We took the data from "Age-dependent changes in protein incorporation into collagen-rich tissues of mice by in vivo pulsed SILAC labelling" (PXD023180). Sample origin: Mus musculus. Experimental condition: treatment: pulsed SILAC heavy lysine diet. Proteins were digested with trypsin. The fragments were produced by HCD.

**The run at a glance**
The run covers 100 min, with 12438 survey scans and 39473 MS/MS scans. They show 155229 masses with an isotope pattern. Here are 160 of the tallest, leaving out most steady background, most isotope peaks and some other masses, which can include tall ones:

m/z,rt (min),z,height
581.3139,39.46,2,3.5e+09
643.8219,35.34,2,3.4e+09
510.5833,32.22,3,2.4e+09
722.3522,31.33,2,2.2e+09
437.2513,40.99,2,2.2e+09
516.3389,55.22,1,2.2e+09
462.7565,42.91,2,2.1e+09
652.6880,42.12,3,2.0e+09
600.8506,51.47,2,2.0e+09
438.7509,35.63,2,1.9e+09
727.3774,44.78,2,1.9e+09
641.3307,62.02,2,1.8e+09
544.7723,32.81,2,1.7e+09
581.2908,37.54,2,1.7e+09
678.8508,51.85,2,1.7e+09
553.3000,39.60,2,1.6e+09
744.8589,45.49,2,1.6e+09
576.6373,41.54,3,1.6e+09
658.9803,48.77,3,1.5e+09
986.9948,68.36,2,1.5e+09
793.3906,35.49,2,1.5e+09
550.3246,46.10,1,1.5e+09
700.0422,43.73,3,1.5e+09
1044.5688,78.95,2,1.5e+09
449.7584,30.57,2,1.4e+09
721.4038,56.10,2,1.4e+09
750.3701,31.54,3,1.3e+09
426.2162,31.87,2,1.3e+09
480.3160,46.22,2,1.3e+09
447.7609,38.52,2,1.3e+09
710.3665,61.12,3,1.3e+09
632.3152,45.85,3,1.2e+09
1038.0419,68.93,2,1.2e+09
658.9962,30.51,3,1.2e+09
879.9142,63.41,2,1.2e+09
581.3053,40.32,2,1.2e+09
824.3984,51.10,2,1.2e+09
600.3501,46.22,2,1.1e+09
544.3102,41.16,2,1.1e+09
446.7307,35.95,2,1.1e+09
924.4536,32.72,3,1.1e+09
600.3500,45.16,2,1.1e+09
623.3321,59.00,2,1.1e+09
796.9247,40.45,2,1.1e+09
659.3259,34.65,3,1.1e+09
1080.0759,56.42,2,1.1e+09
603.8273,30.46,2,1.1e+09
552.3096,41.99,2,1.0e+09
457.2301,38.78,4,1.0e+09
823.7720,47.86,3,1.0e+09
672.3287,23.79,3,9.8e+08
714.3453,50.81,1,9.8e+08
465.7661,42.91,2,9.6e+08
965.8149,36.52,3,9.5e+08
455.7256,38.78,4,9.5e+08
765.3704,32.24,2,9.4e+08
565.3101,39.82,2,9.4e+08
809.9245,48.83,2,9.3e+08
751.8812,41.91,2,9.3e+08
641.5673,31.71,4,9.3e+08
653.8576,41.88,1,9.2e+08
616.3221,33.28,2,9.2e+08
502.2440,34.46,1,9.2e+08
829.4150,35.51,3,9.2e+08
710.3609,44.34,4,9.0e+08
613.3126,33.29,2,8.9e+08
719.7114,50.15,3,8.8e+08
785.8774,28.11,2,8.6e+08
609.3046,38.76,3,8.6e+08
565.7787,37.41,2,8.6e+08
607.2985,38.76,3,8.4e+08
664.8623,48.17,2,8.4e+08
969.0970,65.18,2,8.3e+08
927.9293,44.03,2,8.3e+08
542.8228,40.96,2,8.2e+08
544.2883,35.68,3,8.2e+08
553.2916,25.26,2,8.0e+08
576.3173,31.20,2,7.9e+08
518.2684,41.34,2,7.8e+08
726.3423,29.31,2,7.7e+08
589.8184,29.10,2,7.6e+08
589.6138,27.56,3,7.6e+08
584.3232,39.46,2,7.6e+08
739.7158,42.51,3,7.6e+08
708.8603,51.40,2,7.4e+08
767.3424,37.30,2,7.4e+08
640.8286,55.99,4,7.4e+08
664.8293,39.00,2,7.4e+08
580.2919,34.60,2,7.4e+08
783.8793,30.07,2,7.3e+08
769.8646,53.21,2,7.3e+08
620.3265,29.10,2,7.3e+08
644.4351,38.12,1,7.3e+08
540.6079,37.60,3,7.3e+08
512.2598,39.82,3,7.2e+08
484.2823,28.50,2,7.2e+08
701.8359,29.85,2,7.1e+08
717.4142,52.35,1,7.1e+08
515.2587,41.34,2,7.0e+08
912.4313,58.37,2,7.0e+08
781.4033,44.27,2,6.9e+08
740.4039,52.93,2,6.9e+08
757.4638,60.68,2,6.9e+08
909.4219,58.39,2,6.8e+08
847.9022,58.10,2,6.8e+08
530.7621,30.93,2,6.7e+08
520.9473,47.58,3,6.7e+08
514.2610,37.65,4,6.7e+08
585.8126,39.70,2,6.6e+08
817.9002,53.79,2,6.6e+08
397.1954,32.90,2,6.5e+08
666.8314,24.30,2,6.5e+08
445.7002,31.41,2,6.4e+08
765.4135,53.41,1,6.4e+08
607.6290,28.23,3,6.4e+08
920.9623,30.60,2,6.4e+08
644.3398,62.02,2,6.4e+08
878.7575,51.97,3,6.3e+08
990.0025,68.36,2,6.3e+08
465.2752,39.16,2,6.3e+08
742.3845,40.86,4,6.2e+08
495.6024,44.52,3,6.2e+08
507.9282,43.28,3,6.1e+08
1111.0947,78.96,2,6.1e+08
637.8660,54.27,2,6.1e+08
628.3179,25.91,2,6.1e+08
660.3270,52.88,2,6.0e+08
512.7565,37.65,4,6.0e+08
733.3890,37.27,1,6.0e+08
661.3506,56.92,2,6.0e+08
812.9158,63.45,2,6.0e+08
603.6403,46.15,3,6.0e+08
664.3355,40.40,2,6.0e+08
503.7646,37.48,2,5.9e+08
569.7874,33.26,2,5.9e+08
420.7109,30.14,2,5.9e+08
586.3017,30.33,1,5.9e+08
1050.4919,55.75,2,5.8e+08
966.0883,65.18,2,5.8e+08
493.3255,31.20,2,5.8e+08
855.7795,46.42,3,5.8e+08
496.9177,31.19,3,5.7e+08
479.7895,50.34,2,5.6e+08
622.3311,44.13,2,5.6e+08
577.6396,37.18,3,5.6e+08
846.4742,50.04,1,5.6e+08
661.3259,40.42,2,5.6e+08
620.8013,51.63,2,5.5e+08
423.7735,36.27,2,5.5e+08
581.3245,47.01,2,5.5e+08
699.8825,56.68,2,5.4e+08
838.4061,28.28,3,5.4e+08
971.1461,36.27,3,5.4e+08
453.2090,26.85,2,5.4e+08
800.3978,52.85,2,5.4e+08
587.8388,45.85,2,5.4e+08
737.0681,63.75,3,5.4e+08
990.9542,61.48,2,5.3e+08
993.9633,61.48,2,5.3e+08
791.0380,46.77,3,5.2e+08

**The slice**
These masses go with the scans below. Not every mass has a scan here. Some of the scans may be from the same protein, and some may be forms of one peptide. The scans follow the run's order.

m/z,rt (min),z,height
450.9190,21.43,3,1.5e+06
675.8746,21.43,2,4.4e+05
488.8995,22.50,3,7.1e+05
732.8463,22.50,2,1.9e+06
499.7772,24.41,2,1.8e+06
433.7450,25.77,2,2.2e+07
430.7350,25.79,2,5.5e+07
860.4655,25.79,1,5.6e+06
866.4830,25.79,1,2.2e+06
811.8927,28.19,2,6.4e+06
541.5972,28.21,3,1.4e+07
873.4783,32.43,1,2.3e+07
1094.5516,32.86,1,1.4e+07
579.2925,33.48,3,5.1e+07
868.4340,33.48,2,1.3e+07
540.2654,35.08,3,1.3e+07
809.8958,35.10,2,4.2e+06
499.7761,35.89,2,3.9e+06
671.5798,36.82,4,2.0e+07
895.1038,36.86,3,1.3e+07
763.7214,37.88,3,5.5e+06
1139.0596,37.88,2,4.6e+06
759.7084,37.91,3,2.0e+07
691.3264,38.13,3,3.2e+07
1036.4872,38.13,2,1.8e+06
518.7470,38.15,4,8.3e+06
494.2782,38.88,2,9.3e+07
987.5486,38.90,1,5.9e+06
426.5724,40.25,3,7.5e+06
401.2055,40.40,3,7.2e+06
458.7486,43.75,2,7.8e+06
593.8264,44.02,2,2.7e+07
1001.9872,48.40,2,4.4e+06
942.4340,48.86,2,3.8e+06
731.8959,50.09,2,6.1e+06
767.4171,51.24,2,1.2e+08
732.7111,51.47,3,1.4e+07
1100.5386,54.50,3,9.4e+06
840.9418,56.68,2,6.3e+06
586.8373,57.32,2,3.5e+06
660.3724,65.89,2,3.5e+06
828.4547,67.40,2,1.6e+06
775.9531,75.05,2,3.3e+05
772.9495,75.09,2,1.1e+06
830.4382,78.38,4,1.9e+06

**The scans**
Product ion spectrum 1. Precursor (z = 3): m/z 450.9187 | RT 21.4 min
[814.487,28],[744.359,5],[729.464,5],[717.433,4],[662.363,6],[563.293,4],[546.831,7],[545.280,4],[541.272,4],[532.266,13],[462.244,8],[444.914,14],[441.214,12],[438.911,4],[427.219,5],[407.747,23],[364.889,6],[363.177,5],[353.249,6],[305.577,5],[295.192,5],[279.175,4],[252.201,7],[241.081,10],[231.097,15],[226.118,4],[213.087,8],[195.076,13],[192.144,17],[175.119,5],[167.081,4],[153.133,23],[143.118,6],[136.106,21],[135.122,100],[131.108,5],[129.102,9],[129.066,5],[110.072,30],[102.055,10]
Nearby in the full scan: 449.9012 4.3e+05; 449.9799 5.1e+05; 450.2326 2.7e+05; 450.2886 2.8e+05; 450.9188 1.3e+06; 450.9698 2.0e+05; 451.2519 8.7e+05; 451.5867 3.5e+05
Fragment assignments:
153.133  y1 +K[Label:13C(6)]
252.201  y2 +V
353.249  y3 +T
295.192  y5 2+ +HV
717.433  y7 +GA
814.487  y8 +P
407.747  y8 2+
546.831  y11 2+ +SGK[Label:13C(6)]
364.889  y11 3+
135.122  y1-H2O
136.106  y1-NH3
241.081  b2-H2O
744.359  b8-H2O
441.214  b9-H2O 2+
541.272  b11-H2O 2+
102.055  a1
231.097  a2
444.914  parent-H2O 3+
129.066  int(GA)
192.144  int(GK[Label:13C(6)])
226.118  int(PGA)
279.175  int(SGK[Label:13C(6)])
363.177  int(PGAH)
462.244  int(PGAHV)
563.293  int(PGAHVT)
110.072  imm(H)
Peptide call: EESGK[Label:13C(6)]PGAHVTVK[Label:13C(6)]
Probability: 99%

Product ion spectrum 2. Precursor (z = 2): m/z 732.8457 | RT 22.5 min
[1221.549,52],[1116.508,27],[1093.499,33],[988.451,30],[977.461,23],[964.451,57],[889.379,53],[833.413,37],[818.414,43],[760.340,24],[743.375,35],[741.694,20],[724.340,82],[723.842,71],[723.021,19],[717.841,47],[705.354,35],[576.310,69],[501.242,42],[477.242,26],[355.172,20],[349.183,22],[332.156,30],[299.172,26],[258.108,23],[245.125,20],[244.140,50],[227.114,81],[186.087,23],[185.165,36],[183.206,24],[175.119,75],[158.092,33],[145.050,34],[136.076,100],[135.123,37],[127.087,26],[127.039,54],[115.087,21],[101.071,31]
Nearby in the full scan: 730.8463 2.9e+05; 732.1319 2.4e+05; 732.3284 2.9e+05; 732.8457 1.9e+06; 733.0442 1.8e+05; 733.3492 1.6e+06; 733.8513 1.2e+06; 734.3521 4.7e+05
Fragment assignments:
175.119  y1 +R
349.183  y3 +SS
477.242  y4 +Q
576.310  y5 +V
705.354  y6 +E
833.413  y7 +Q
964.451  y8 +M
1093.499  y9 +E
1221.549  y10 +Q
244.140  b2 +SR
501.242  b4 +QE
760.340  b6 +MQ
889.379  b7 +E
988.451  b8 +V
1116.508  b9 +Q
158.092  y1-NH3
245.125  y2-NH3
332.156  y3-NH3
227.114  b2-NH3
355.172  b3-NH3
723.842  parent-H2O 2+
724.340  parent-NH3 2+
258.108  int(QE)
101.071  imm(Q)
Peptide call: SRQEMQEVQSSR
Probability: 99%

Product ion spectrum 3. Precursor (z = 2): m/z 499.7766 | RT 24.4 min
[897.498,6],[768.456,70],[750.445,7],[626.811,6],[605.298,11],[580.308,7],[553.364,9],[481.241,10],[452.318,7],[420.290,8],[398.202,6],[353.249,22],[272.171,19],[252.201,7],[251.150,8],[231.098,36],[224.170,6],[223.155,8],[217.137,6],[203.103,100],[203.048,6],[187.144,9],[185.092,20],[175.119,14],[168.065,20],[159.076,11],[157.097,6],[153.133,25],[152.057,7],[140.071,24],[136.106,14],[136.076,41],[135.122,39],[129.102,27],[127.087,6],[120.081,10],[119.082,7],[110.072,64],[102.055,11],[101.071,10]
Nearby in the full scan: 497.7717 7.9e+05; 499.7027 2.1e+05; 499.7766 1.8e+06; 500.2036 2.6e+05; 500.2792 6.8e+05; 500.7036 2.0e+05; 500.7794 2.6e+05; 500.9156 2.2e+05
Fragment assignments:
153.133  y1 +K[Label:13C(6)]
252.201  y2 +V
353.249  y3 +T
452.318  y4 +V
553.364  y5 +T
768.456  y8 +GGT
897.498  y9 +E
231.098  b2 +TE
135.122  y1-H2O
136.106  y1-NH3
750.445  y8-H2O
203.103  a2
159.076  int(GT)
102.055  imm(E)
Peptide call: TEGGTTVTVK[Label:13C(6)]
Probability: 99%

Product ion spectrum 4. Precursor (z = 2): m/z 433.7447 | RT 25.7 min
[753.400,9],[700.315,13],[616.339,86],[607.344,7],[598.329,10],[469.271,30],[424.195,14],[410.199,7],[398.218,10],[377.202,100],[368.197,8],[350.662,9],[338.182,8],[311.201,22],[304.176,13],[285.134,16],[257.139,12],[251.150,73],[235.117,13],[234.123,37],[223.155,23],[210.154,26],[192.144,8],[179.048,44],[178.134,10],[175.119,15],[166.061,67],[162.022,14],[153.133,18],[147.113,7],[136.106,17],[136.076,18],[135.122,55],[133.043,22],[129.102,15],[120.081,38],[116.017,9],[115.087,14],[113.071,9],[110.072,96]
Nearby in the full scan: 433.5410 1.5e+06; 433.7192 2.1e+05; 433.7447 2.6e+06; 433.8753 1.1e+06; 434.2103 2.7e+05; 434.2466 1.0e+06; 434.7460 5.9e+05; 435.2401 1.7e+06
Fragment assignments:
153.133  y1 +K[Label:13C(6)]
210.154  y2 +G
311.201  y3 +T
469.271  y5 +GT
616.339  y6 +F
753.400  y7 +H
377.202  y7 2+
251.150  b2 +IH
398.218  b3 +F
135.122  y1-H2O
136.106  y1-NH3
192.144  y2-H2O
598.329  y6-H2O
368.197  y7-H2O 2+
223.155  a2
257.139  int(HF-CO)
285.134  int(HF)
110.072  imm(H)
120.081  imm(F)
Peptide call: IHFGTTGK[Label:13C(6)]
Probability: 99%

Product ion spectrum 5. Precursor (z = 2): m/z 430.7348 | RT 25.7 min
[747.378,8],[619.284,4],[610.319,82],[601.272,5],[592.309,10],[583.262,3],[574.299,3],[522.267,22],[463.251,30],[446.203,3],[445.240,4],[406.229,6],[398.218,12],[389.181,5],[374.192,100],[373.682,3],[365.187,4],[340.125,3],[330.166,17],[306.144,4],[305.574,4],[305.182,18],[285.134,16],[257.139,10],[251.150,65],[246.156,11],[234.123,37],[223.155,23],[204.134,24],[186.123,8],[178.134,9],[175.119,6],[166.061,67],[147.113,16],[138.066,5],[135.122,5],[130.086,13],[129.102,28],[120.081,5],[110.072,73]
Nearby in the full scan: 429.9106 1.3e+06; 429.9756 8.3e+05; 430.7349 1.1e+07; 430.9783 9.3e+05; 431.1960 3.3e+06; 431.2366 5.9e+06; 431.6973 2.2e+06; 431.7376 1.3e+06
Compared with scan 4, this peptide measures about 6.02 Da lighter. Shared peaks include scan 4's b2 and b3. Moved by the same mass: scan 4's y1 to 147.113, y2 to 204.134, y3 to 305.182, y5 to 463.251, y6 to 610.319.
Fragment assignments:
147.113  y1 +K
204.134  y2 +G
305.182  y3 +T
406.229  y4 +T
463.251  y5 +G
610.319  y6 +F
747.378  y7 +H
374.192  y7 2+
251.150  b2 +IH
398.218  b3 +F
129.102  y1-H2O
130.086  y1-NH3
186.123  y2-H2O
445.240  y5-H2O
592.309  y6-H2O
365.187  y7-H2O 2+
223.155  a2
257.139  int(HF-CO)
285.134  int(HF)
306.144  int(FGT)
110.072  imm(H)
120.081  imm(F)
Peptide call: IHFGTTGK
Probability: 99%

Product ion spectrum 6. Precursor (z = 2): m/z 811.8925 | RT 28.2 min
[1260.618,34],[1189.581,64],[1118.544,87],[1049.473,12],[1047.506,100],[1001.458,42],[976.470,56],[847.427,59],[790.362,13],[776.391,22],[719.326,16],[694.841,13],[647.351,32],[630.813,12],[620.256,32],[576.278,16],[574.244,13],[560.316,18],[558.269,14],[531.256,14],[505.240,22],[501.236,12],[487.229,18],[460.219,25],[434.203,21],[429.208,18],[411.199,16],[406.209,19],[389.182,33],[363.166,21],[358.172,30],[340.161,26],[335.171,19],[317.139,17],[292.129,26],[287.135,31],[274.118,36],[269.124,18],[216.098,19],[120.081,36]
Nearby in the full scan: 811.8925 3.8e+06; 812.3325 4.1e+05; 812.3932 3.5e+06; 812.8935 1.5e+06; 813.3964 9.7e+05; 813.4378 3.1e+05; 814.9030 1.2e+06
Fragment assignments:
560.316  y7
647.351  y8 +S
776.391  y9 +E
847.427  y10 +A
976.470  y11 +E
1047.506  y12 +A
1118.544  y13 +A
1189.581  y14 +A
1260.618  y15 +A
630.813  y15 2+
694.841  y17 2+ +GA
292.129  b3 +FSG
363.166  b4 +A
434.203  b5 +A
505.240  b6 +A
576.278  b7 +A
274.118  b3-H2O
487.229  b6-H2O
558.269  b7-H2O
335.171  a4
406.209  a5
216.098  int(SGA)
287.135  int(SGAA)
120.081  imm(F)
Peptide call: FSGAAAAAEAESGGGGGKK
Probability: 99%

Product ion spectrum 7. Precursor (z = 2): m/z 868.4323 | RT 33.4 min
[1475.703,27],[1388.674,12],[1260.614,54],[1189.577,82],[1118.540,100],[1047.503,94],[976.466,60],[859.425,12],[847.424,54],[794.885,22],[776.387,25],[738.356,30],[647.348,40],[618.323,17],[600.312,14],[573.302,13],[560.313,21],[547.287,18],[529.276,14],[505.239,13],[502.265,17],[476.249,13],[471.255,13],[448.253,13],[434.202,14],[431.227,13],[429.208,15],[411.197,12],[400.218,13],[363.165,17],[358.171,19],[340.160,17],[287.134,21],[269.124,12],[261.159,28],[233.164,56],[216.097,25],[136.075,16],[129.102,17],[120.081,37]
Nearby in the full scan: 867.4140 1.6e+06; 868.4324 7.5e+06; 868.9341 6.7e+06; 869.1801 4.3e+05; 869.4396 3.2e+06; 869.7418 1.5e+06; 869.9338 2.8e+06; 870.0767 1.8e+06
Compared with scan 6, the neutral mass is about 113.08 Da heavier. The peaks in common include scan 6's y8, y9, y10, y11, y12, y13, y14 and y15. Moved by the same mass: that scan's b4 to 476.249 (b5 here), b5 to 547.287 (b6 here), b6 to 618.323 (b7 here).
Fragment assignments:
560.313  y7
647.348  y8 +S
776.387  y9 +E
847.424  y10 +A
976.466  y11 +E
1047.503  y12 +A
1118.540  y13 +A
1189.577  y14 +A
1260.614  y15 +A
1388.674  y17 +GA
1475.703  y18 +S
738.356  y18 2+
261.159  b2 +LF
476.249  b5 +SGA
547.287  b6 +A
618.323  b7 +A
129.102  y1-H2O
529.276  b6-H2O
600.312  b7-H2O
233.164  a2
448.253  a5
859.425  parent-H2O 2+
216.097  int(SGA)
287.134  int(SGAA)
363.165  int(FSGA)
120.081  imm(F)
Peptide call: LFSGAAAAAEAESGGGGGKK
Probability: 99%

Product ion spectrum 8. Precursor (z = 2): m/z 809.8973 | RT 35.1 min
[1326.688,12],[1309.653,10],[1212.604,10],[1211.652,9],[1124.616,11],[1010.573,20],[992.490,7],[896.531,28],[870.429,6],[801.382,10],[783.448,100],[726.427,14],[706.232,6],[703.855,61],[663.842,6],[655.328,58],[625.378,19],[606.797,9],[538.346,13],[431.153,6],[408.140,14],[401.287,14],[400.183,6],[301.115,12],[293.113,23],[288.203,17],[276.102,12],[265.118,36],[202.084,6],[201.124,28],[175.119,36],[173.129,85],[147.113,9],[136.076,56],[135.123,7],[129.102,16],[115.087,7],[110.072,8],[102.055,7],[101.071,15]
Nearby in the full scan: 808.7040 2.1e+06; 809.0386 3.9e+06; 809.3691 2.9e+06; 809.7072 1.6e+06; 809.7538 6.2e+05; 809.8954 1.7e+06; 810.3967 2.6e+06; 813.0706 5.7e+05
Fragment assignments:
175.119  y1 +R
288.203  y2 +L
401.287  y3 +L
538.346  y4 +H
625.378  y5 +S
726.427  y6 +T
783.448  y7 +G
896.531  y8 +L
1010.573  y9 +N
1124.616  y10 +N
1211.652  y11 +S
1326.688  y12 +D
663.842  y12 2+
293.113  b2 +YE
408.140  b3 +D
1309.653  y12-NH3
655.328  y12-NH3 2+
706.232  b6-NH3
265.118  a2
801.382  parent-NH3 2+
202.084  int(SN)
431.153  int(DSNN)
102.055  imm(E)
110.072  imm(H)
136.076  imm(Y)
Peptide call: YEDSNNLGTSHLLR
Probability: 99%

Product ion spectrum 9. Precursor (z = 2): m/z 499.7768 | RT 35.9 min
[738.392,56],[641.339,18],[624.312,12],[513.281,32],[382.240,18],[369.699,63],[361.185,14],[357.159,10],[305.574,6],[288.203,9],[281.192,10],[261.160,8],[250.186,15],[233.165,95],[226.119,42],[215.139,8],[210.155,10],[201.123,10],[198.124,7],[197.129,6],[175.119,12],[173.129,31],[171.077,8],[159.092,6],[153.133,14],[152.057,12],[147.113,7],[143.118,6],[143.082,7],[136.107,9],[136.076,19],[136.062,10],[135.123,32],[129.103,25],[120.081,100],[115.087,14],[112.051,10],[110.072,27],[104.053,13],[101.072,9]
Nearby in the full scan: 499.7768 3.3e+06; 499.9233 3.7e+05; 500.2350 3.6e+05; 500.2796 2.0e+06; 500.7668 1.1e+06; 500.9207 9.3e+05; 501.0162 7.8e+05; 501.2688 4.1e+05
Fragment assignments:
153.133  y1 +K[Label:13C(6)]
210.155  y2 +G
281.192  y3 +A
382.240  y4 +T
513.281  y5 +M
641.339  y6 +Q
738.392  y7 +P
369.699  y7 2+
261.160  b2 +FI
135.123  y1-H2O
136.107  y1-NH3
624.312  y6-NH3
361.185  y7-NH3 2+
233.165  a2
198.124  int(PQ-CO)
226.119  int(PQ)
357.159  int(PQM)
101.072  imm(Q)
104.053  imm(M)
120.081  imm(F)
Peptide call: FIPQMTAGK[Label:13C(6)]
Probability: 99%

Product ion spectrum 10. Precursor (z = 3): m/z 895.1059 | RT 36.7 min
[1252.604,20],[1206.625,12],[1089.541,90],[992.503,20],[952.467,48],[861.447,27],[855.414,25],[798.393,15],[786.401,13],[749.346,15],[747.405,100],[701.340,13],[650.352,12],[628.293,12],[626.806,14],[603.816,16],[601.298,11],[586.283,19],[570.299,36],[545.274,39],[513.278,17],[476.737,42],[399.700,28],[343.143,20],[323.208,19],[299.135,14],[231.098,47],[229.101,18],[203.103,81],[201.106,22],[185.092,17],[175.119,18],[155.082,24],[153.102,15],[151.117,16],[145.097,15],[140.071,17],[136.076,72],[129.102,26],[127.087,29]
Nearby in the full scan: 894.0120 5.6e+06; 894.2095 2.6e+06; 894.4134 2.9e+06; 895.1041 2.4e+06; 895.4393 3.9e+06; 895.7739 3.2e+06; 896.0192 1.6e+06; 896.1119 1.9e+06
Fragment assignments:
650.352  y5
747.405  y6 +P
861.447  y7 +N
1252.604  y10 +YPM
626.806  y10 2+
231.098  b2 +TE
1089.541  b11
545.274  b11 2+
129.102  y1-H2O
628.293  b7-H2O
203.103  a2
201.106  int(PM-CO)
229.101  int(PM)
323.208  int(PPK)
343.143  int(PMN)
601.298  int(PPKYD)
136.076  imm(Y)
Peptide call: TEGGTTVTVKDDQVYPMNPPKYDK
Probability: 90%

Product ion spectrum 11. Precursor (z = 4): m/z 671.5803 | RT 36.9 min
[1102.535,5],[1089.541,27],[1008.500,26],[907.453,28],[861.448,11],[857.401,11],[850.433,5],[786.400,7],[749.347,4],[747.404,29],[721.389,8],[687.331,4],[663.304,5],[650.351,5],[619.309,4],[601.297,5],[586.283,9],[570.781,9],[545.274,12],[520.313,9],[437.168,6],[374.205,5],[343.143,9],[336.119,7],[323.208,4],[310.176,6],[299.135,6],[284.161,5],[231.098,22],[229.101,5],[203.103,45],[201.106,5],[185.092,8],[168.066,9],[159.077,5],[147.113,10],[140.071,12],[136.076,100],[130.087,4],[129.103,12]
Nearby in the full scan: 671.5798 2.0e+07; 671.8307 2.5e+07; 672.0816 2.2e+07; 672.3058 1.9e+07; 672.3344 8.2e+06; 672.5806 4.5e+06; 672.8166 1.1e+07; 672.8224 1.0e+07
The same neutral mass as scan 10, at another charge and at about the same time. Shared peaks include scan 10's b2, b11, b11 2+, y5, y6 and y7.
Fragment assignments:
147.113  y1 +K
650.351  y5
747.404  y6 +P
374.205  y6 2+
861.448  y7 +N
231.098  b2 +TE
1089.541  b11
545.274  b11 2+
129.103  y1-H2O
130.087  y1-NH3
203.103  a2
159.077  int(GT)
201.106  int(PM-CO)
229.101  int(PM)
323.208  int(PPK)
343.143  int(PMN)
601.297  int(PPKYD)
136.076  imm(Y)
Peptide call: TEGGTTVTVKDDQVYPMNPPKYDK
Probability: 90%
Likely co-fragmented peptide: DGYTGENSPLYK/2 at m/z 672.31, with y2 310.176, b3 336.119, b4 437.168, y4 520.313, y6 721.389, y7 850.433, y8 907.453, y9 1008.500

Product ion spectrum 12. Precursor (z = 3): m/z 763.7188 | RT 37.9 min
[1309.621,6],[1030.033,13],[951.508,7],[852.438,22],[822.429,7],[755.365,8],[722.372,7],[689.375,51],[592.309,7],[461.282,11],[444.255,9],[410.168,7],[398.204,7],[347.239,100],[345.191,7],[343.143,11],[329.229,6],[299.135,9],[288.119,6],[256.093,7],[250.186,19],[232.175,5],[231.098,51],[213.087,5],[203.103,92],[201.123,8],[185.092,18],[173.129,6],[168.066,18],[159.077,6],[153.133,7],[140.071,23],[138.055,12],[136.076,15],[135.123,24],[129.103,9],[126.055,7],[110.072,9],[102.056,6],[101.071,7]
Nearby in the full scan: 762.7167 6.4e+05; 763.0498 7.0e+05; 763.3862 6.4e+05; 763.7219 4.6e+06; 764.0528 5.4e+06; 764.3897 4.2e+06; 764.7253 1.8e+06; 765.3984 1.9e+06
Fragment assignments:
153.133  y1 +K[Label:13C(6)]
250.186  y2 +P
347.239  y3 +P
461.282  y4 +N
689.375  y6 +PM
345.191  y6 2+
852.438  y7 +Y
951.508  y8 +V
1309.621  y11 +DDQ
722.372  y12 2+ +K[Label:13C(6)]
822.429  y14 2+ +TV
1030.033  y19 2+
231.098  b2 +TE
288.119  b3 +G
135.123  y1-H2O
232.175  y2-H2O
329.229  y3-H2O
444.255  y4-NH3
213.087  b2-H2O
203.103  a2
159.077  int(GT)
173.129  int(TV-CO)
201.123  int(TV)
343.143  int(PMN)
101.071  imm(Q)
102.056  imm(E)
136.076  imm(Y)
Peptide call: TEGGTTVTVK[Label:13C(6)]DDQVYPMNPPK[Label:13C(6)]
Probability: 99%

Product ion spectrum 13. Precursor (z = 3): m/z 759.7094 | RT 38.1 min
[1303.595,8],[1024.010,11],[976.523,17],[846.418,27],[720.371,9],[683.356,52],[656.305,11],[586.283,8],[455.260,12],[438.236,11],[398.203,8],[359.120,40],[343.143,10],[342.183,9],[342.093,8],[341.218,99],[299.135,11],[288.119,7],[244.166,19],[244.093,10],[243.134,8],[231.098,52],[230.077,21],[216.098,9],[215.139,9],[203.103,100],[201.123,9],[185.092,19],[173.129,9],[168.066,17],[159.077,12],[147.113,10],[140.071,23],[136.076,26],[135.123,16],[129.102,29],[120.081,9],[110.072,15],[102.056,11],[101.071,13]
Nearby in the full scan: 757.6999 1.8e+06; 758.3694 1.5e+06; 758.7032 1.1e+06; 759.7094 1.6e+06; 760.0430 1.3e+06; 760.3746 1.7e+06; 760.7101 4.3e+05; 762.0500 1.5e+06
Relative to scan 12, the neutral mass is about 12.03 Da lighter. The peaks in common include that scan's b2 and b3. Shifted by that mass, divided by the ion's charge: scan 12's y19 2+ to 1024.010.
Fragment assignments:
147.113  y1 +K
244.166  y2 +P
341.218  y3 +P
455.260  y4 +N
683.356  y6 +PM
342.183  y6 2+
1303.595  y11
1024.010  y19 2+
231.098  b2 +TE
288.119  b3 +G
846.418  b9
129.102  y1-H2O
438.236  y4-NH3
586.283  y10-NH3 2+
203.103  a2
159.077  int(GT)
173.129  int(TV-CO)
201.123  int(TV)
216.098  int(GGT)
244.093  int(DQ)
343.143  int(PMN)
359.120  int(DDQ)
101.071  imm(Q)
102.056  imm(E)
136.076  imm(Y)
Peptide call: TEGGTTVTVKDDQVYPMNPPK
Probability: 90%

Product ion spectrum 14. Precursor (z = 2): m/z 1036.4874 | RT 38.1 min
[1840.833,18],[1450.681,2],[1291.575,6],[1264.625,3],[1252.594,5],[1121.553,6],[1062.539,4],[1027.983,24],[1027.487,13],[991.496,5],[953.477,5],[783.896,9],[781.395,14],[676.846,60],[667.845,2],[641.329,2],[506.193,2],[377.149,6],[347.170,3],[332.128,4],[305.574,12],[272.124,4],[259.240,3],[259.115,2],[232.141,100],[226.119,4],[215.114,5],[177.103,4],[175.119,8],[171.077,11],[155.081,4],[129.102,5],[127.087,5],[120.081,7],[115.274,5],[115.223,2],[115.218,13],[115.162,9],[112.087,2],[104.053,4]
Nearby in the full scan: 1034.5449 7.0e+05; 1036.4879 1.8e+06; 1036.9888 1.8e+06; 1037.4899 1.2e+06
Fragment assignments:
175.119  y1 +R
232.141  y2 +G
347.170  y3 +D
781.395  y7
641.329  y12 2+
676.846  y13 2+ +A
783.896  y15 2+ +VD
377.149  b4
506.193  b5 +E
1291.575  b13
1840.833  b18
215.114  y2-NH3
1062.539  y10-NH3
1264.625  y12-NH3
667.845  y13-H2O 2+
1450.681  y14-NH3
1027.487  parent-H2O 2+
1027.983  parent-NH3 2+
332.128  int(MAE)
104.053  imm(M)
112.087  imm(R-NH3)
Peptide call: SSMAEVDAAMAARPHSIDGR
Probability: 90%

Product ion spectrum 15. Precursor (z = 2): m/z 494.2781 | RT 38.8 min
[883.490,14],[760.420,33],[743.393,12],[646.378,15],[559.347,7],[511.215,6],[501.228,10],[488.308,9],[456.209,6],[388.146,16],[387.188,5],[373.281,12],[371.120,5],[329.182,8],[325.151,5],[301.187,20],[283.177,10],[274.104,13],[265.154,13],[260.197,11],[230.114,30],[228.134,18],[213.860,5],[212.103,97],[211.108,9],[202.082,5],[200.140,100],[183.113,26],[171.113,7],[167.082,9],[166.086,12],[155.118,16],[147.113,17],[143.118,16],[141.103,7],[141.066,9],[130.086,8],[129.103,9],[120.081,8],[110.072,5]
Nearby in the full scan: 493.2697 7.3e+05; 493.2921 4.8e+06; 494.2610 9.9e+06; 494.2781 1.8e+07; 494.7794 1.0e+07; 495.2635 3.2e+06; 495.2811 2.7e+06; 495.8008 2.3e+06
Fragment assignments:
147.113  y1 +K
260.197  y2 +L
373.281  y3 +L
488.308  y4 +D
559.347  y5 +A
646.378  y6 +S
760.420  y7 +N
228.134  b2 +NL
129.103  y1-H2O
130.086  y1-NH3
743.393  y7-NH3
211.108  b2-NH3
325.151  b3-NH3
200.140  a2
274.104  int(SAD)
387.188  int(SADL)
388.146  int(NSAD)
Peptide call: NLNSADLLK
Probability: 99%

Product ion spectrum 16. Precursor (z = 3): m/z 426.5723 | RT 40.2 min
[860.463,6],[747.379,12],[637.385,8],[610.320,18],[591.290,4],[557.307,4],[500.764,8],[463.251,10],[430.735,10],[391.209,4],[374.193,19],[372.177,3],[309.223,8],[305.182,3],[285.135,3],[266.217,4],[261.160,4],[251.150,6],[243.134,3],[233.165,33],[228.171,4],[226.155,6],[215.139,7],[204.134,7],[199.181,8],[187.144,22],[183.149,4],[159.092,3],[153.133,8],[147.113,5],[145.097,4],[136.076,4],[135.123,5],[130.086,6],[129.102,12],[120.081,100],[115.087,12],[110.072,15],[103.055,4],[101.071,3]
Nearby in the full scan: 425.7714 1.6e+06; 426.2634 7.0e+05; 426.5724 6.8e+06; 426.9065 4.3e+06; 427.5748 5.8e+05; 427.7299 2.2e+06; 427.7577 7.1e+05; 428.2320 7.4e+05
Against scan 5, the neutral mass is about 417.24 Da heavier. The peaks in common include scan 5's y1, y2, y3, y5, y6, y7 and y7 2+.
Fragment assignments:
147.113  y1 +K
204.134  y2 +G
305.182  y3 +T
463.251  y5 +GT
610.320  y6 +F
747.379  y7 +H
374.193  y7 2+
860.463  y8 +I
430.735  y8 2+
261.160  b2 +FI
129.102  y1-H2O
130.086  y1-NH3
500.764  y9-NH3 2+
557.307  y10-NH3 2+
233.165  a2
251.150  int(IH)
285.135  int(HF)
110.072  imm(H)
120.081  imm(F)
Peptide call: FIR[Deamidated]IHFGTTGK
Probability: 90%

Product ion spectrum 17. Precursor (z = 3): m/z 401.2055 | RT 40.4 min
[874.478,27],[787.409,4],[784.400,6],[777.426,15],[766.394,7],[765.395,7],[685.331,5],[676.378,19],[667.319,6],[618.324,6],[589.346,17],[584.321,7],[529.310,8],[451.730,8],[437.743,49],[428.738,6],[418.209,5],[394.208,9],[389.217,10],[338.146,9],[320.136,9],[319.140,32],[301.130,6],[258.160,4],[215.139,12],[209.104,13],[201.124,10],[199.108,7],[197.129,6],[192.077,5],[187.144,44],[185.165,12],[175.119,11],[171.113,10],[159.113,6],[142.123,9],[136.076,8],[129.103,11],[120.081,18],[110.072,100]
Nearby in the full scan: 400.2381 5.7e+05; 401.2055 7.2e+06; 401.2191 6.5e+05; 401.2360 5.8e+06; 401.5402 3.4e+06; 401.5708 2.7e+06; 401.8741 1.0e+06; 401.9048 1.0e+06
Fragment assignments:
319.140  y2 +HY
418.209  y3 +V
618.324  y5 +SL
765.395  y6 +F
451.730  y7 2+ +H
784.400  b7
301.130  y2-H2O
766.394  b7-H2O
201.124  a2
320.136  int(EAH-H2O)
338.146  int(EAH)
110.072  imm(H)
120.081  imm(F)
136.076  imm(Y)
Peptide call: VEAHFSLVHY
Probability: 99%

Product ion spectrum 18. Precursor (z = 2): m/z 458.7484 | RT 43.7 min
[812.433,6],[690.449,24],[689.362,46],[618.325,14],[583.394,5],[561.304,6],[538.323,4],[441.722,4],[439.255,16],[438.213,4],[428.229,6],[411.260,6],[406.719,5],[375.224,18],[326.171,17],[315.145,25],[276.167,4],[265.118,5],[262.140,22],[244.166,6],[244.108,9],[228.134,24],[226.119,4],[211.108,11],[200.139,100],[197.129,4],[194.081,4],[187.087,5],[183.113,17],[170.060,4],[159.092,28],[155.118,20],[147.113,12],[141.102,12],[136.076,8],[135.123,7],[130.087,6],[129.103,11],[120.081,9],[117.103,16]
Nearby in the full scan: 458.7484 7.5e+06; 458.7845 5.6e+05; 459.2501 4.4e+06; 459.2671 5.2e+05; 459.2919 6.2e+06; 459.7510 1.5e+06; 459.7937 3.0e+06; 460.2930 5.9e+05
Fragment assignments:
147.113  y1 +K
262.140  y2 +D
375.224  y3 +L
561.304  y4 +W
618.325  y5 +G
689.362  y6 +A
228.134  b2 +NI
129.103  y1-H2O
130.087  y1-NH3
211.108  b2-NH3
200.139  a2
244.108  int(GW)
315.145  int(AGW)
428.229  int(IAGW)
159.092  imm(W)
Peptide call: NIAGWLDK
Probability: 99%

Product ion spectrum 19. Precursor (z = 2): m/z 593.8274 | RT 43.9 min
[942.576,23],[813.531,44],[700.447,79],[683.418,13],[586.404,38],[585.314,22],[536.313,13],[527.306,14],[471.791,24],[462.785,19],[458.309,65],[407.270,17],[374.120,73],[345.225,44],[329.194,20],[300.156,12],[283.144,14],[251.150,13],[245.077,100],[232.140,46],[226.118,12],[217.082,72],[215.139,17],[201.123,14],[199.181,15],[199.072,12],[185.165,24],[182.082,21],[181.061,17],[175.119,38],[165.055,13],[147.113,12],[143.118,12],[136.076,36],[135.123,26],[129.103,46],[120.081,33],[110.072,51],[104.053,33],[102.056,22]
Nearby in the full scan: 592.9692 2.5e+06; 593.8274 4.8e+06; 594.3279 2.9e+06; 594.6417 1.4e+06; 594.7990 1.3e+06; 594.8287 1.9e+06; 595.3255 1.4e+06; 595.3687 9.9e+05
Fragment assignments:
175.119  y1 +R
232.140  y2 +G
345.225  y3 +L
458.309  y4 +L
586.404  y5 +K
700.447  y6 +N
813.531  y7 +L
407.270  y7 2+
942.576  y8 +E
471.791  y8 2+
536.313  y9 2+ +E
245.077  b2 +DE
374.120  b3 +E
683.418  y6-NH3
462.785  y8-H2O 2+
527.306  y9-H2O 2+
217.082  a2
585.314  parent-NH3 2+
102.056  imm(E)
Peptide call: DEELNKLLGR
Probability: 99%

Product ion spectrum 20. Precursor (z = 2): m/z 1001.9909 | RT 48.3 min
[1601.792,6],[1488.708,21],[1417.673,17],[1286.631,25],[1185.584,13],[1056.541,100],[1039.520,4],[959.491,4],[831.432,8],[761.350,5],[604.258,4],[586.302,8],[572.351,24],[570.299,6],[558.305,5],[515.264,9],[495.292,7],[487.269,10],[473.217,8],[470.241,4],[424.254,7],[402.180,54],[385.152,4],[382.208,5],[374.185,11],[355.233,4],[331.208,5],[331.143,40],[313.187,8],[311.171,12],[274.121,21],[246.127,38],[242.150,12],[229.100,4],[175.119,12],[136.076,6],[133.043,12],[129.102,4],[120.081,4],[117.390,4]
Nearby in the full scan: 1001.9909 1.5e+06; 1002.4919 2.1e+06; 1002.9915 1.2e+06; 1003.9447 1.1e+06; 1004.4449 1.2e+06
Fragment assignments:
175.119  y1 +R
331.208  y3 +GV
572.351  y5 +LQ
831.432  y8 +GSD
959.491  y10 +GA
1056.541  y11 +P
1185.584  y12 +E
1286.631  y13 +T
1417.673  y14 +M
1488.708  y15 +A
1601.792  y16 +I
274.121  b2 +C[Carbamidomethyl]I
331.143  b3 +G
402.180  b4 +A
515.264  b5 +I
586.302  b6 +A
1039.520  y11-NH3
133.043  a1
246.127  a2
374.185  a4
487.269  a5
558.305  a6
242.150  int(LQ)
313.187  int(GAIA)
355.233  int(IGAI)
Peptide call: C[Carbamidomethyl]IGAIAMTEPGAGSDLQGVR
Probability: 99%

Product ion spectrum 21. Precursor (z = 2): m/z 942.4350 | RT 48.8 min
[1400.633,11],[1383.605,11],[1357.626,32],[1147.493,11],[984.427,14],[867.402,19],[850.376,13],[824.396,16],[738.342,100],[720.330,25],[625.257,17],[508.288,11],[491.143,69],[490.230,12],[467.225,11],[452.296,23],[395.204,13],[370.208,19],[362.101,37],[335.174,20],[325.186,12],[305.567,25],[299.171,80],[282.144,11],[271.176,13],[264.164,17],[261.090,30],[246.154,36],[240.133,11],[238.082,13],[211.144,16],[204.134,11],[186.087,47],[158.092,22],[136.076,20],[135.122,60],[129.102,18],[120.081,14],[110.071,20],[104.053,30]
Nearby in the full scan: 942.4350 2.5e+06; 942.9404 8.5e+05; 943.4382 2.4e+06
Fragment assignments:
204.134  y2 +GK
335.174  y3 +M
867.402  y7
1400.633  y11
186.087  b2 +NA
299.171  b3 +L
370.208  b4 +A
129.102  y1-H2O
850.376  y7-NH3
1383.605  y11-NH3
282.144  b3-NH3
467.225  b5-NH3
158.092  a2
271.176  a3
325.186  int(NPL)
104.053  imm(M)
136.076  imm(Y)
Peptide call: NALANPLYC[Carbamidomethyl]PDYR[Deamidated]MGK
Probability: 40%

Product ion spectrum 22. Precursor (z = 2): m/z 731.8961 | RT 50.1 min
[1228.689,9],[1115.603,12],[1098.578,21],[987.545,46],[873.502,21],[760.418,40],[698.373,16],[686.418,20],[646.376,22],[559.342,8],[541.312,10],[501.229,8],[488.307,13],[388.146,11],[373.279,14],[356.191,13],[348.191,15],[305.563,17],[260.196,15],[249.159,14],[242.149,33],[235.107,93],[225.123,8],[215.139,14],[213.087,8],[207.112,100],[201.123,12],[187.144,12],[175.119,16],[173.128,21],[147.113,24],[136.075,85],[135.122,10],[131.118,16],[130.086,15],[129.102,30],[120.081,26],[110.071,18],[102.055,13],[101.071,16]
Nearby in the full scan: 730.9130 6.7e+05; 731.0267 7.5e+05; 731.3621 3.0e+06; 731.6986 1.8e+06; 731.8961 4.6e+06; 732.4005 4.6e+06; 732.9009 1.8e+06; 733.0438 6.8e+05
Relative to scan 15, the neutral mass is about 475.24 Da heavier. Recurring here: scan 15's y1, y2, y3, y4, y5, y6 and y7.
Fragment assignments:
147.113  y1 +K
260.196  y2 +L
373.279  y3 +L
488.307  y4 +D
559.342  y5 +A
646.376  y6 +S
760.418  y7 +N
873.502  y8 +L
987.545  y9 +N
1115.603  y10 +Q
1228.689  y11 +L
235.107  b2 +AY
348.191  b3 +L
129.102  y1-H2O
130.086  y1-NH3
1098.578  y10-NH3
207.112  a2
242.149  int(LQ)
356.191  int(LQN)
388.146  int(NSAD)
101.071  imm(Q)
136.075  imm(Y)
Peptide call: AYLQNLNSADLLK
Probability: 99%

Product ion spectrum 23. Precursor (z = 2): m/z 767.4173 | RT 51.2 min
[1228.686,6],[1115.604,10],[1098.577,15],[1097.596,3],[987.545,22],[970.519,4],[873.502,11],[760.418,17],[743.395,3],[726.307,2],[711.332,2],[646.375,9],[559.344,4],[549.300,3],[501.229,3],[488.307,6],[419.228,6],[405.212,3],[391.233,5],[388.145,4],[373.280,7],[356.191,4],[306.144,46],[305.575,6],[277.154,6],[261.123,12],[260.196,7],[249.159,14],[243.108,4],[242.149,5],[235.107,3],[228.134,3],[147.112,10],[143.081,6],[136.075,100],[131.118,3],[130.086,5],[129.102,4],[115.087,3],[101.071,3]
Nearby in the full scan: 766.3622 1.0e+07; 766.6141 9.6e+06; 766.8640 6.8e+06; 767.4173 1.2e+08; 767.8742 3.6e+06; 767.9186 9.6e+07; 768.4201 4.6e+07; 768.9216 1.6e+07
Compared with scan 22, the neutral mass is about 71.04 Da heavier. Recurring here: that scan's y4, y5, y6, y7, y8, y9, y10 and y11. Moved by the same mass: scan 22's b2 to 306.144 (b3 here), b3 to 419.228 (b4 here).
Fragment assignments:
147.112  y1 +K
260.196  y2 +L
373.280  y3 +L
488.307  y4 +D
559.344  y5 +A
646.375  y6 +S
760.418  y7 +N
873.502  y8 +L
987.545  y9 +N
1115.604  y10 +Q
1228.686  y11 +L
143.081  b2 +AA
306.144  b3 +Y
419.228  b4 +L
129.102  y1-H2O
130.086  y1-NH3
743.395  y7-NH3
970.519  y9-NH3
1097.596  y10-H2O
1098.577  y10-NH3
549.300  y10-H2O 2+
115.087  a2
391.233  a4
228.134  int(NL)
235.107  int(AY)
242.149  int(LQ)
243.108  int(QN)
249.159  int(YL-CO)
277.154  int(YL)
356.191  int(LQN)
388.145  int(NSAD)
405.212  int(YLQ)
101.071  imm(Q)
136.075  imm(Y)
Peptide call: AAYLQNLNSADLLK
Probability: 99%

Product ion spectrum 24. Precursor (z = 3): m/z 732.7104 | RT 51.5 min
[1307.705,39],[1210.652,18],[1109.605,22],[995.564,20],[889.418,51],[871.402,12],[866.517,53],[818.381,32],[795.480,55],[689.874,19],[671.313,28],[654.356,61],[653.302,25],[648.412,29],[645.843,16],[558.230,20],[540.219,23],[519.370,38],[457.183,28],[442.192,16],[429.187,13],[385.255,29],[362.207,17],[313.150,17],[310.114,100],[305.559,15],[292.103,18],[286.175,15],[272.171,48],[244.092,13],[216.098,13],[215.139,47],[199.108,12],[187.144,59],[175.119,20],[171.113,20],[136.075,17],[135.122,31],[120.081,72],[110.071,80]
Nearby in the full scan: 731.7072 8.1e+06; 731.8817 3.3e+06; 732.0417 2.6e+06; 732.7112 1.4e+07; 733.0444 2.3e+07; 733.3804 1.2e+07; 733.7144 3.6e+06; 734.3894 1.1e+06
Fragment assignments: nothing assigned
Peptide call: no reliable match

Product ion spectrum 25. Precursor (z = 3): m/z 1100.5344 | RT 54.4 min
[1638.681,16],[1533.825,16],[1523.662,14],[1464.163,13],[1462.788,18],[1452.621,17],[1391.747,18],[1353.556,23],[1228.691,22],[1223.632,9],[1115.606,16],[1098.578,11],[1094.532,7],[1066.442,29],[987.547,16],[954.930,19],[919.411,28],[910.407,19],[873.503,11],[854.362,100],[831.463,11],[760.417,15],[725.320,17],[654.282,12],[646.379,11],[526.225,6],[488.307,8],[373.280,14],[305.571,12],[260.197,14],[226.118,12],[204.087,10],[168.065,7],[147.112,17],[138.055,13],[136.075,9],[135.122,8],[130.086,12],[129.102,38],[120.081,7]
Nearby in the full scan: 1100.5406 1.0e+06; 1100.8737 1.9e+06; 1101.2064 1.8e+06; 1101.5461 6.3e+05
Against scan 23, this peptide measures about 1765.76 Da heavier. Recurring here: that scan's y3, y4, y6, y7, y8, y9, y10 and y11.
Fragment assignments:
147.112  y1 +K
260.197  y2 +L
373.280  y3 +L
488.307  y4 +D
646.379  y6 +SA
760.417  y7 +N
873.503  y8 +L
987.547  y9 +N
1115.606  y10 +Q
1228.691  y11 +L
1391.747  y12 +Y
1462.788  y13 +A
1533.825  y14 +A
831.463  y15 2+ +K
1223.632  y23 2+
526.225  b4
654.282  b5 +Q
725.320  b6 +A
854.362  b7 +E
1066.442  b9 +PD
1353.556  b12 +GTE
1452.621  b13 +V
1523.662  b14 +A
1638.681  b15 +D
919.411  b17 2+ +KA
954.930  b18 2+ +A
1464.163  b27 2+
129.102  y1-H2O
130.086  y1-NH3
1098.578  y10-NH3
910.407  b17-H2O 2+
1094.532  parent-H2O 3+
136.075  imm(Y)
Peptide call: [Gln->pyro-Glu]-QREEQAEPDGTEVADKAAYLQNLNSADLLK
Probability: 99%

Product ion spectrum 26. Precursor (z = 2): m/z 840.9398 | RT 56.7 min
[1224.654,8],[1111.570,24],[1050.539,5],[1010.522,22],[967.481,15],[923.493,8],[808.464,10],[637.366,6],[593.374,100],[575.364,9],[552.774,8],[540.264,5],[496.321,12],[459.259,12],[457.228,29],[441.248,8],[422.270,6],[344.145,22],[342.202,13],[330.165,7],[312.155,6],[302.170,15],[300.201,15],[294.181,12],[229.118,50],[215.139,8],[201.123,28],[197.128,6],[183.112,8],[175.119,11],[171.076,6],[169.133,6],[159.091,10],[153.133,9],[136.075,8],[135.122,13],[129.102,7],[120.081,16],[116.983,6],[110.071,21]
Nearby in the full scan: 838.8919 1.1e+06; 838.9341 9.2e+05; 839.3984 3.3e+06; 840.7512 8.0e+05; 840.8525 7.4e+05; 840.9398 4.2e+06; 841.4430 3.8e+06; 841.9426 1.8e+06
Fragment assignments:
153.133  y1 +K[Label:13C(6)]
300.201  y2 +F
496.321  y4 +PV
593.374  y5 +P
808.464  y7 +SQ
923.493  y8 +D
1010.522  y9 +S
1111.570  y10 +T
1224.654  y11 +L
229.118  b2 +LD
342.202  b3 +L
457.228  b4 +D
135.122  y1-H2O
201.123  a2
169.133  int(PV-CO)
197.128  int(PV)
215.139  int(LT)
294.181  int(PPV)
302.170  int(LTS)
312.155  int(DLT-H2O)
330.165  int(DLT)
344.145  int(DLD)
441.248  int(PPVF)
120.081  imm(F)
Peptide call: LDLDLTSDSQPPVFK[Label:13C(6)]
Probability: 99%

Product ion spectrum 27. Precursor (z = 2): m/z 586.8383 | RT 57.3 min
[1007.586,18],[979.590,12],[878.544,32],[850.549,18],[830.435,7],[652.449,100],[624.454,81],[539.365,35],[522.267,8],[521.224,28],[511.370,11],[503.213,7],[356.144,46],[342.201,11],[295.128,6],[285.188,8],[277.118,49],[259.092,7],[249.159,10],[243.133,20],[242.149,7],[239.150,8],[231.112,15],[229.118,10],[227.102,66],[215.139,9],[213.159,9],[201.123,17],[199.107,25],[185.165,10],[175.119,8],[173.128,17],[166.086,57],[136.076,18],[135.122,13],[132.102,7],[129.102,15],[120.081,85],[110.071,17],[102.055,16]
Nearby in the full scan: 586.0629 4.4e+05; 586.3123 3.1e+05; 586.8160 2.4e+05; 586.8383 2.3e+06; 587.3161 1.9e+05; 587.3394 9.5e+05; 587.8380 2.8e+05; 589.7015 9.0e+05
Fragment assignments:
166.086  y1 +F
295.128  y2 +E
521.224  y4 +PE
539.365  b5
652.449  b6 +I
878.544  b8 +PE
1007.586  b9 +E
277.118  y2-H2O
503.213  y4-H2O
239.150  b2-NH3
511.370  a5
624.454  a6
850.549  a8
979.590  a9
199.107  int(PE-CO)
227.102  int(PE)
259.092  int(EE)
356.144  int(PEE)
102.055  imm(E)
120.081  imm(F)
Peptide call: VRLGLIPEEF
Probability: 85%

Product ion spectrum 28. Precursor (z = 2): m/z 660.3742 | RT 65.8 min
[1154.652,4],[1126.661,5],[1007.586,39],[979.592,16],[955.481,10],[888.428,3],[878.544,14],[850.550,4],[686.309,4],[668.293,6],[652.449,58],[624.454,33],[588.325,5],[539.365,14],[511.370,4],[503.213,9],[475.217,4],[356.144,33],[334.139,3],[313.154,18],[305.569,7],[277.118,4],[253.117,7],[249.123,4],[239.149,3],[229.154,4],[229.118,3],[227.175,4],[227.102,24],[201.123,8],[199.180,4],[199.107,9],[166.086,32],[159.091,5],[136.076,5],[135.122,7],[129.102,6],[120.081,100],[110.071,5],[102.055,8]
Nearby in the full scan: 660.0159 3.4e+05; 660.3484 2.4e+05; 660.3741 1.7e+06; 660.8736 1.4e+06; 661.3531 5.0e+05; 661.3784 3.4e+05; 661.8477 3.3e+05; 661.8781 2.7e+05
Relative to scan 27, this peptide measures about 147.07 Da heavier. The peaks in common include that scan's b5, b6, b8, b9 and y1. Moved by the same mass: that scan's y4 to 668.293 (y5 here).
Fragment assignments:
166.086  y1 +F
313.154  y2 +F
668.293  y5 +PEE
539.365  b5
652.449  b6 +I
878.544  b8 +PE
1007.586  b9 +E
1154.652  b10 +F
239.149  b2-NH3
511.370  a5
624.454  a6
850.550  a8
979.592  a9
1126.661  a10
199.107  int(PE-CO)
199.180  int(LI-CO)
227.102  int(PE)
227.175  int(LI)
249.123  int(EF-CO)
277.118  int(EF)
356.144  int(PEE)
503.213  int(PEEF)
102.055  imm(E)
120.081  imm(F)
Peptide call: VRLGLIPEEFF
Probability: 99%

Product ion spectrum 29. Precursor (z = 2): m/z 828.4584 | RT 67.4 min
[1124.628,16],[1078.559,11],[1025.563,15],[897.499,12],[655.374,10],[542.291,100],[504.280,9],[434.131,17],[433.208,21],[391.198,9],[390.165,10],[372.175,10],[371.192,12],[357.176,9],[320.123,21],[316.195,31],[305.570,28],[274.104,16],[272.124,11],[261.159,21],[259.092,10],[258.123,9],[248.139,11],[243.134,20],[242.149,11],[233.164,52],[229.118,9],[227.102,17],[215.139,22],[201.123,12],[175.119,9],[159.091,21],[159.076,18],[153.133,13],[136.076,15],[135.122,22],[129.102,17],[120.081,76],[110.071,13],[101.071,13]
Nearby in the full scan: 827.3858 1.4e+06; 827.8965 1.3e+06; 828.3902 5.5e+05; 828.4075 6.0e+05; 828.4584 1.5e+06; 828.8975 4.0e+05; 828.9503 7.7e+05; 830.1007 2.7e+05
Fragment assignments:
153.133  y1 +K[Label:13C(6)]
316.195  y2 +Y
542.291  y4 +PE
655.374  y5 +L
897.499  y7 +EL
1025.563  y8 +Q
1124.628  y9 +V
261.159  b2 +LF
433.208  b4 +GD
135.122  y1-H2O
504.280  y8-H2O 2+
233.164  a2
215.139  int(EL-CO)
227.102  int(PE)
243.134  int(EL)
272.124  int(GDV)
320.123  int(FGD)
357.176  int(VQE)
371.192  int(QEL)
390.165  int(PEY)
101.071  imm(Q)
120.081  imm(F)
136.076  imm(Y)
Peptide call: LFGDVVQELLPEYK[Label:13C(6)]
Probability: 90%

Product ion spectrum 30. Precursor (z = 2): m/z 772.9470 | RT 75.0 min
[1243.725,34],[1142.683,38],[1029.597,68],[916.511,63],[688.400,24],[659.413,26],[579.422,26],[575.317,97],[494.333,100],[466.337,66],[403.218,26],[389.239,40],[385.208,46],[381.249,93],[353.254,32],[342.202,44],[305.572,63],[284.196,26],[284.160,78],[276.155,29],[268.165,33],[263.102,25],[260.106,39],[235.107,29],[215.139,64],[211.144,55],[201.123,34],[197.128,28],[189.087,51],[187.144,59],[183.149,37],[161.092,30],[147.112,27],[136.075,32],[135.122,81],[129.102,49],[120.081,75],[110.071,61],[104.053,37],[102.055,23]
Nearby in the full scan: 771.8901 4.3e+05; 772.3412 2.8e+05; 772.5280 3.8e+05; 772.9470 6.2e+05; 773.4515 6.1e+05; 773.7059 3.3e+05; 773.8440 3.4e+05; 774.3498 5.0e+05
Fragment assignments:
147.112  y1 +K
276.155  y2 +E
389.239  y3 +L
575.317  y4 +W
688.400  y5 +I
916.511  y7 +DL
1029.597  y8 +L
1142.683  y9 +L
1243.725  y10 +T
189.087  b2 +TS
403.218  b4 +LT
129.102  y1-H2O
284.160  b3-H2O
385.208  b4-H2O
161.092  a2
342.202  int(LLD)
102.055  imm(E)
Peptide call: TSLTLLDLIWLEK
Probability: 99%

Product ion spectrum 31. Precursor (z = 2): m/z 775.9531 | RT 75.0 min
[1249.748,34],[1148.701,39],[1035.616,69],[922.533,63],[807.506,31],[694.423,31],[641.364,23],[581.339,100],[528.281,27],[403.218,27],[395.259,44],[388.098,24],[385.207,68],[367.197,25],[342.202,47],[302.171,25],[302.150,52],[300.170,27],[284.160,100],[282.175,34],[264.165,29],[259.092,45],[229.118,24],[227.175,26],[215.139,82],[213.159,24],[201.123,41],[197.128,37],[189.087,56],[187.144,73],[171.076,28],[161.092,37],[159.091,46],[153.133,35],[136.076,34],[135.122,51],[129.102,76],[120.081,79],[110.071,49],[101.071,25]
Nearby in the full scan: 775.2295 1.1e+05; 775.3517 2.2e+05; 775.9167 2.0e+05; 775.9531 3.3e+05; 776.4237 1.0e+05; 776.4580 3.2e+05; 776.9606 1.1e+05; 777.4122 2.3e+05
Against scan 30, this peptide measures about 6.01 Da heavier. Recurring here: that scan's b2 and b4. Shifted by that mass: scan 30's y2 to 282.175, y3 to 395.259, y4 to 581.339, y5 to 694.423, y7 to 922.533.
Fragment assignments:
153.133  y1 +K[Label:13C(6)]
282.175  y2 +E
395.259  y3 +L
581.339  y4 +W
694.423  y5 +I
807.506  y6 +L
922.533  y7 +D
1035.616  y8 +L
1148.701  y9 +L
1249.748  y10 +T
189.087  b2 +TS
302.171  b3 +L
403.218  b4 +T
135.122  y1-H2O
264.165  y2-H2O
171.076  b2-H2O
284.160  b3-H2O
385.207  b4-H2O
161.092  a2
187.144  int(LT-CO)
197.128  int(LT-H2O)
201.123  int(SL)
215.139  int(LT)
227.175  int(LL)
229.118  int(LD)
300.170  int(IW)
342.202  int(LLD)
528.281  int(DLIW)
159.091  imm(W)
Peptide call: TSLTLLDLIWLEK[Label:13C(6)]
Probability: 90%

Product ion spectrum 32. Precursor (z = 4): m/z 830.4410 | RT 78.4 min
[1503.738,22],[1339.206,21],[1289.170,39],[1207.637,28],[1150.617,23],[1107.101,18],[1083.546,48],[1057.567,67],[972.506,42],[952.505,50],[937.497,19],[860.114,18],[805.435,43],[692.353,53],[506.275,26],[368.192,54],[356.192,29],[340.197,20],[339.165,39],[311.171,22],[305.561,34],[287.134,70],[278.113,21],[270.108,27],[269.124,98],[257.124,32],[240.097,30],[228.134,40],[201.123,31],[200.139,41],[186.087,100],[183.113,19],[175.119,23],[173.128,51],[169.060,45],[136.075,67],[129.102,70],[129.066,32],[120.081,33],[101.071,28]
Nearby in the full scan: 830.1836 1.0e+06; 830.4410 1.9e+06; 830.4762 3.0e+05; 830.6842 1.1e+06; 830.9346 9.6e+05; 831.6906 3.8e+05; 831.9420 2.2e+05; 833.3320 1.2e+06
Fragment assignments:
175.119  y1 +R
506.275  y4 +MVT
692.353  y5 +W
805.435  y6 +L
952.505  y7 +F
1083.546  y8 +M
1503.738  y11 +YEK
1057.567  y18 2+
1107.101  y19 2+ +V
1150.617  y20 2+ +S
1207.637  y21 2+ +N
1289.170  y22 2+ +Y
186.087  b2 +GQ
287.134  b3 +T
169.060  b2-NH3
269.124  b3-H2O
270.108  b3-NH3
368.192  b4-H2O
129.066  int(GA)
173.128  int(TV-CO)
183.113  int(TV-H2O)
200.139  int(AK)
201.123  int(TV)
228.134  int(VQ)
257.124  int(QQ)
278.113  int(YN)
356.192  int(VQQ)
101.071  imm(Q)
120.081  imm(F)
136.075  imm(Y)
Peptide call: GQTVQQVYNSVGALAKAVYEKMFLWMVTR as its M+1 isotope
Probability: 95%

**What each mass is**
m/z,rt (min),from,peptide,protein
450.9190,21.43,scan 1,EESGK[Label:13C(6)]PGAHVTVK[Label:13C(6)],Hnrnpa2b1
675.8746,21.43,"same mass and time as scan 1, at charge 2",EESGK[Label:13C(6)]PGAHVTVK[Label:13C(6)],Hnrnpa2b1
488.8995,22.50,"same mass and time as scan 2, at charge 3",SRQEMQEVQSSR,Hnrnpa2b1
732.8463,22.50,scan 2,SRQEMQEVQSSR,Hnrnpa2b1
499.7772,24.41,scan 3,TEGGTTVTVK[Label:13C(6)],Myh1
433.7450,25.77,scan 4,IHFGTTGK[Label:13C(6)],Myh1 (or a close relative)
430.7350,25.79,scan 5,IHFGTTGK,Myh1 (or a close relative)
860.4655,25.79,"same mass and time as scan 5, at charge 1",IHFGTTGK,Myh1 (or a close relative)
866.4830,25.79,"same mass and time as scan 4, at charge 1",IHFGTTGK[Label:13C(6)],Myh1 (or a close relative)
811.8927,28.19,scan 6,FSGAAAAAEAESGGGGGKK,Myh1
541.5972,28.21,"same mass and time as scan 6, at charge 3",FSGAAAAAEAESGGGGGKK,Myh1
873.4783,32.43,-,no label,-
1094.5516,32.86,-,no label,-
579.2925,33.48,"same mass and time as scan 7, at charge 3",LFSGAAAAAEAESGGGGGKK,Myh1
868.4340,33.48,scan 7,LFSGAAAAAEAESGGGGGKK,Myh1
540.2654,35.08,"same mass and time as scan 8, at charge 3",YEDSNNLGTSHLLR,Uqcrc2
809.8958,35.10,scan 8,YEDSNNLGTSHLLR,Uqcrc2
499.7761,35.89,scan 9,FIPQMTAGK[Label:13C(6)],Acadl
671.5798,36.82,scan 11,TEGGTTVTVKDDQVYPMNPPKYDK,Myh1
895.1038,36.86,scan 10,TEGGTTVTVKDDQVYPMNPPKYDK,Myh1
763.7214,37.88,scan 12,TEGGTTVTVK[Label:13C(6)]DDQVYPMNPPK[Label:13C(6)],Myh1
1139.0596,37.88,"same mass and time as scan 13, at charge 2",TEGGTTVTVKDDQVYPMNPPK,Myh1
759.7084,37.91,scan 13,TEGGTTVTVKDDQVYPMNPPK,Myh1
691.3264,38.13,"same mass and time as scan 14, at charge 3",SSMAEVDAAMAARPHSIDGR,Hnrnpa2b1
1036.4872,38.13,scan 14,SSMAEVDAAMAARPHSIDGR,Hnrnpa2b1
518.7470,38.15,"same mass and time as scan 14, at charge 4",SSMAEVDAAMAARPHSIDGR,Hnrnpa2b1
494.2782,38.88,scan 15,NLNSADLLK,Myh1
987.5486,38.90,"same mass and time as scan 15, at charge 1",NLNSADLLK,Myh1
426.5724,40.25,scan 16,FIR[Deamidated]IHFGTTGK,Myh1 (or a close relative)
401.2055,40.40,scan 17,VEAHFSLVHY,Myh1
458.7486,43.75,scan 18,NIAGWLDK,Myh1
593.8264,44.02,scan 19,DEELNKLLGR,H2ac25 (or a close relative)
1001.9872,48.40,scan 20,C[Carbamidomethyl]IGAIAMTEPGAGSDLQGVR,Acadl
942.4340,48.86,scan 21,NALANPLYC[Carbamidomethyl]PDYR[Deamidated]MGK (only a guess),"Uqcrc2, if the peptide is right"
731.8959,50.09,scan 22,AYLQNLNSADLLK,Myh1
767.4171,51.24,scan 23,AAYLQNLNSADLLK,Myh1
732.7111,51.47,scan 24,no label,-
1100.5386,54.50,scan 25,[Gln->pyro-Glu]-QREEQAEPDGTEVADKAAYLQNLNSADLLK,Myh1
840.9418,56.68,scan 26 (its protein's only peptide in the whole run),LDLDLTSDSQPPVFK[Label:13C(6)],Trim28 (rests on one peptide)
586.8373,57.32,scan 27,VRLGLIPEEF,Atp5pb
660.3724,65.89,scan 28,VRLGLIPEEFF,Atp5pb
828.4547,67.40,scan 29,LFGDVVQELLPEYK[Label:13C(6)],Mcm7
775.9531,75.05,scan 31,TSLTLLDLIWLEK[Label:13C(6)],Mtnd5
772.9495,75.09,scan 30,TSLTLLDLIWLEK,Mtnd5
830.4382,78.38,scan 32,GQTVQQVYNSVGALAKAVYEKMFLWMVTR as its M+1 isotope,Myh1

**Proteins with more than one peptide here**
- Scans 1, 2 and 14: 3 peptides of Heterogeneous nuclear ribonucleoproteins A2/B1 (Hnrnpa2b1, O88569). These scans cover residues 70-89, 100-112 and 189-200 of its 353 residues.
- Scans 3, 4, 5, 6, 7, 10, 11, 12, 13, 15, 16, 17, 18, 22, 23, 25 and 32: 14 peptides of Myosin-1 (Myh1, Q5SX40). These scans cover residues 64-87, 250-260, 371-400, 417-445, 576-585, 592-599 and 623-642 of its 1942 residues. 2 of the peptides could also come from a close relative.
- Scans 9 and 20: 2 peptides of Long-chain specific acyl-CoA dehydrogenase, mitochondrial (Acadl, P51174). These scans cover residues 157-185 of its 430 residues.
- Scans 27 and 28: 2 peptides of ATP synthase peripheral stalk subunit b, mitochondrial (Atp5pb, Q9CQQ7). These scans cover residues 54-64 of its 256 residues.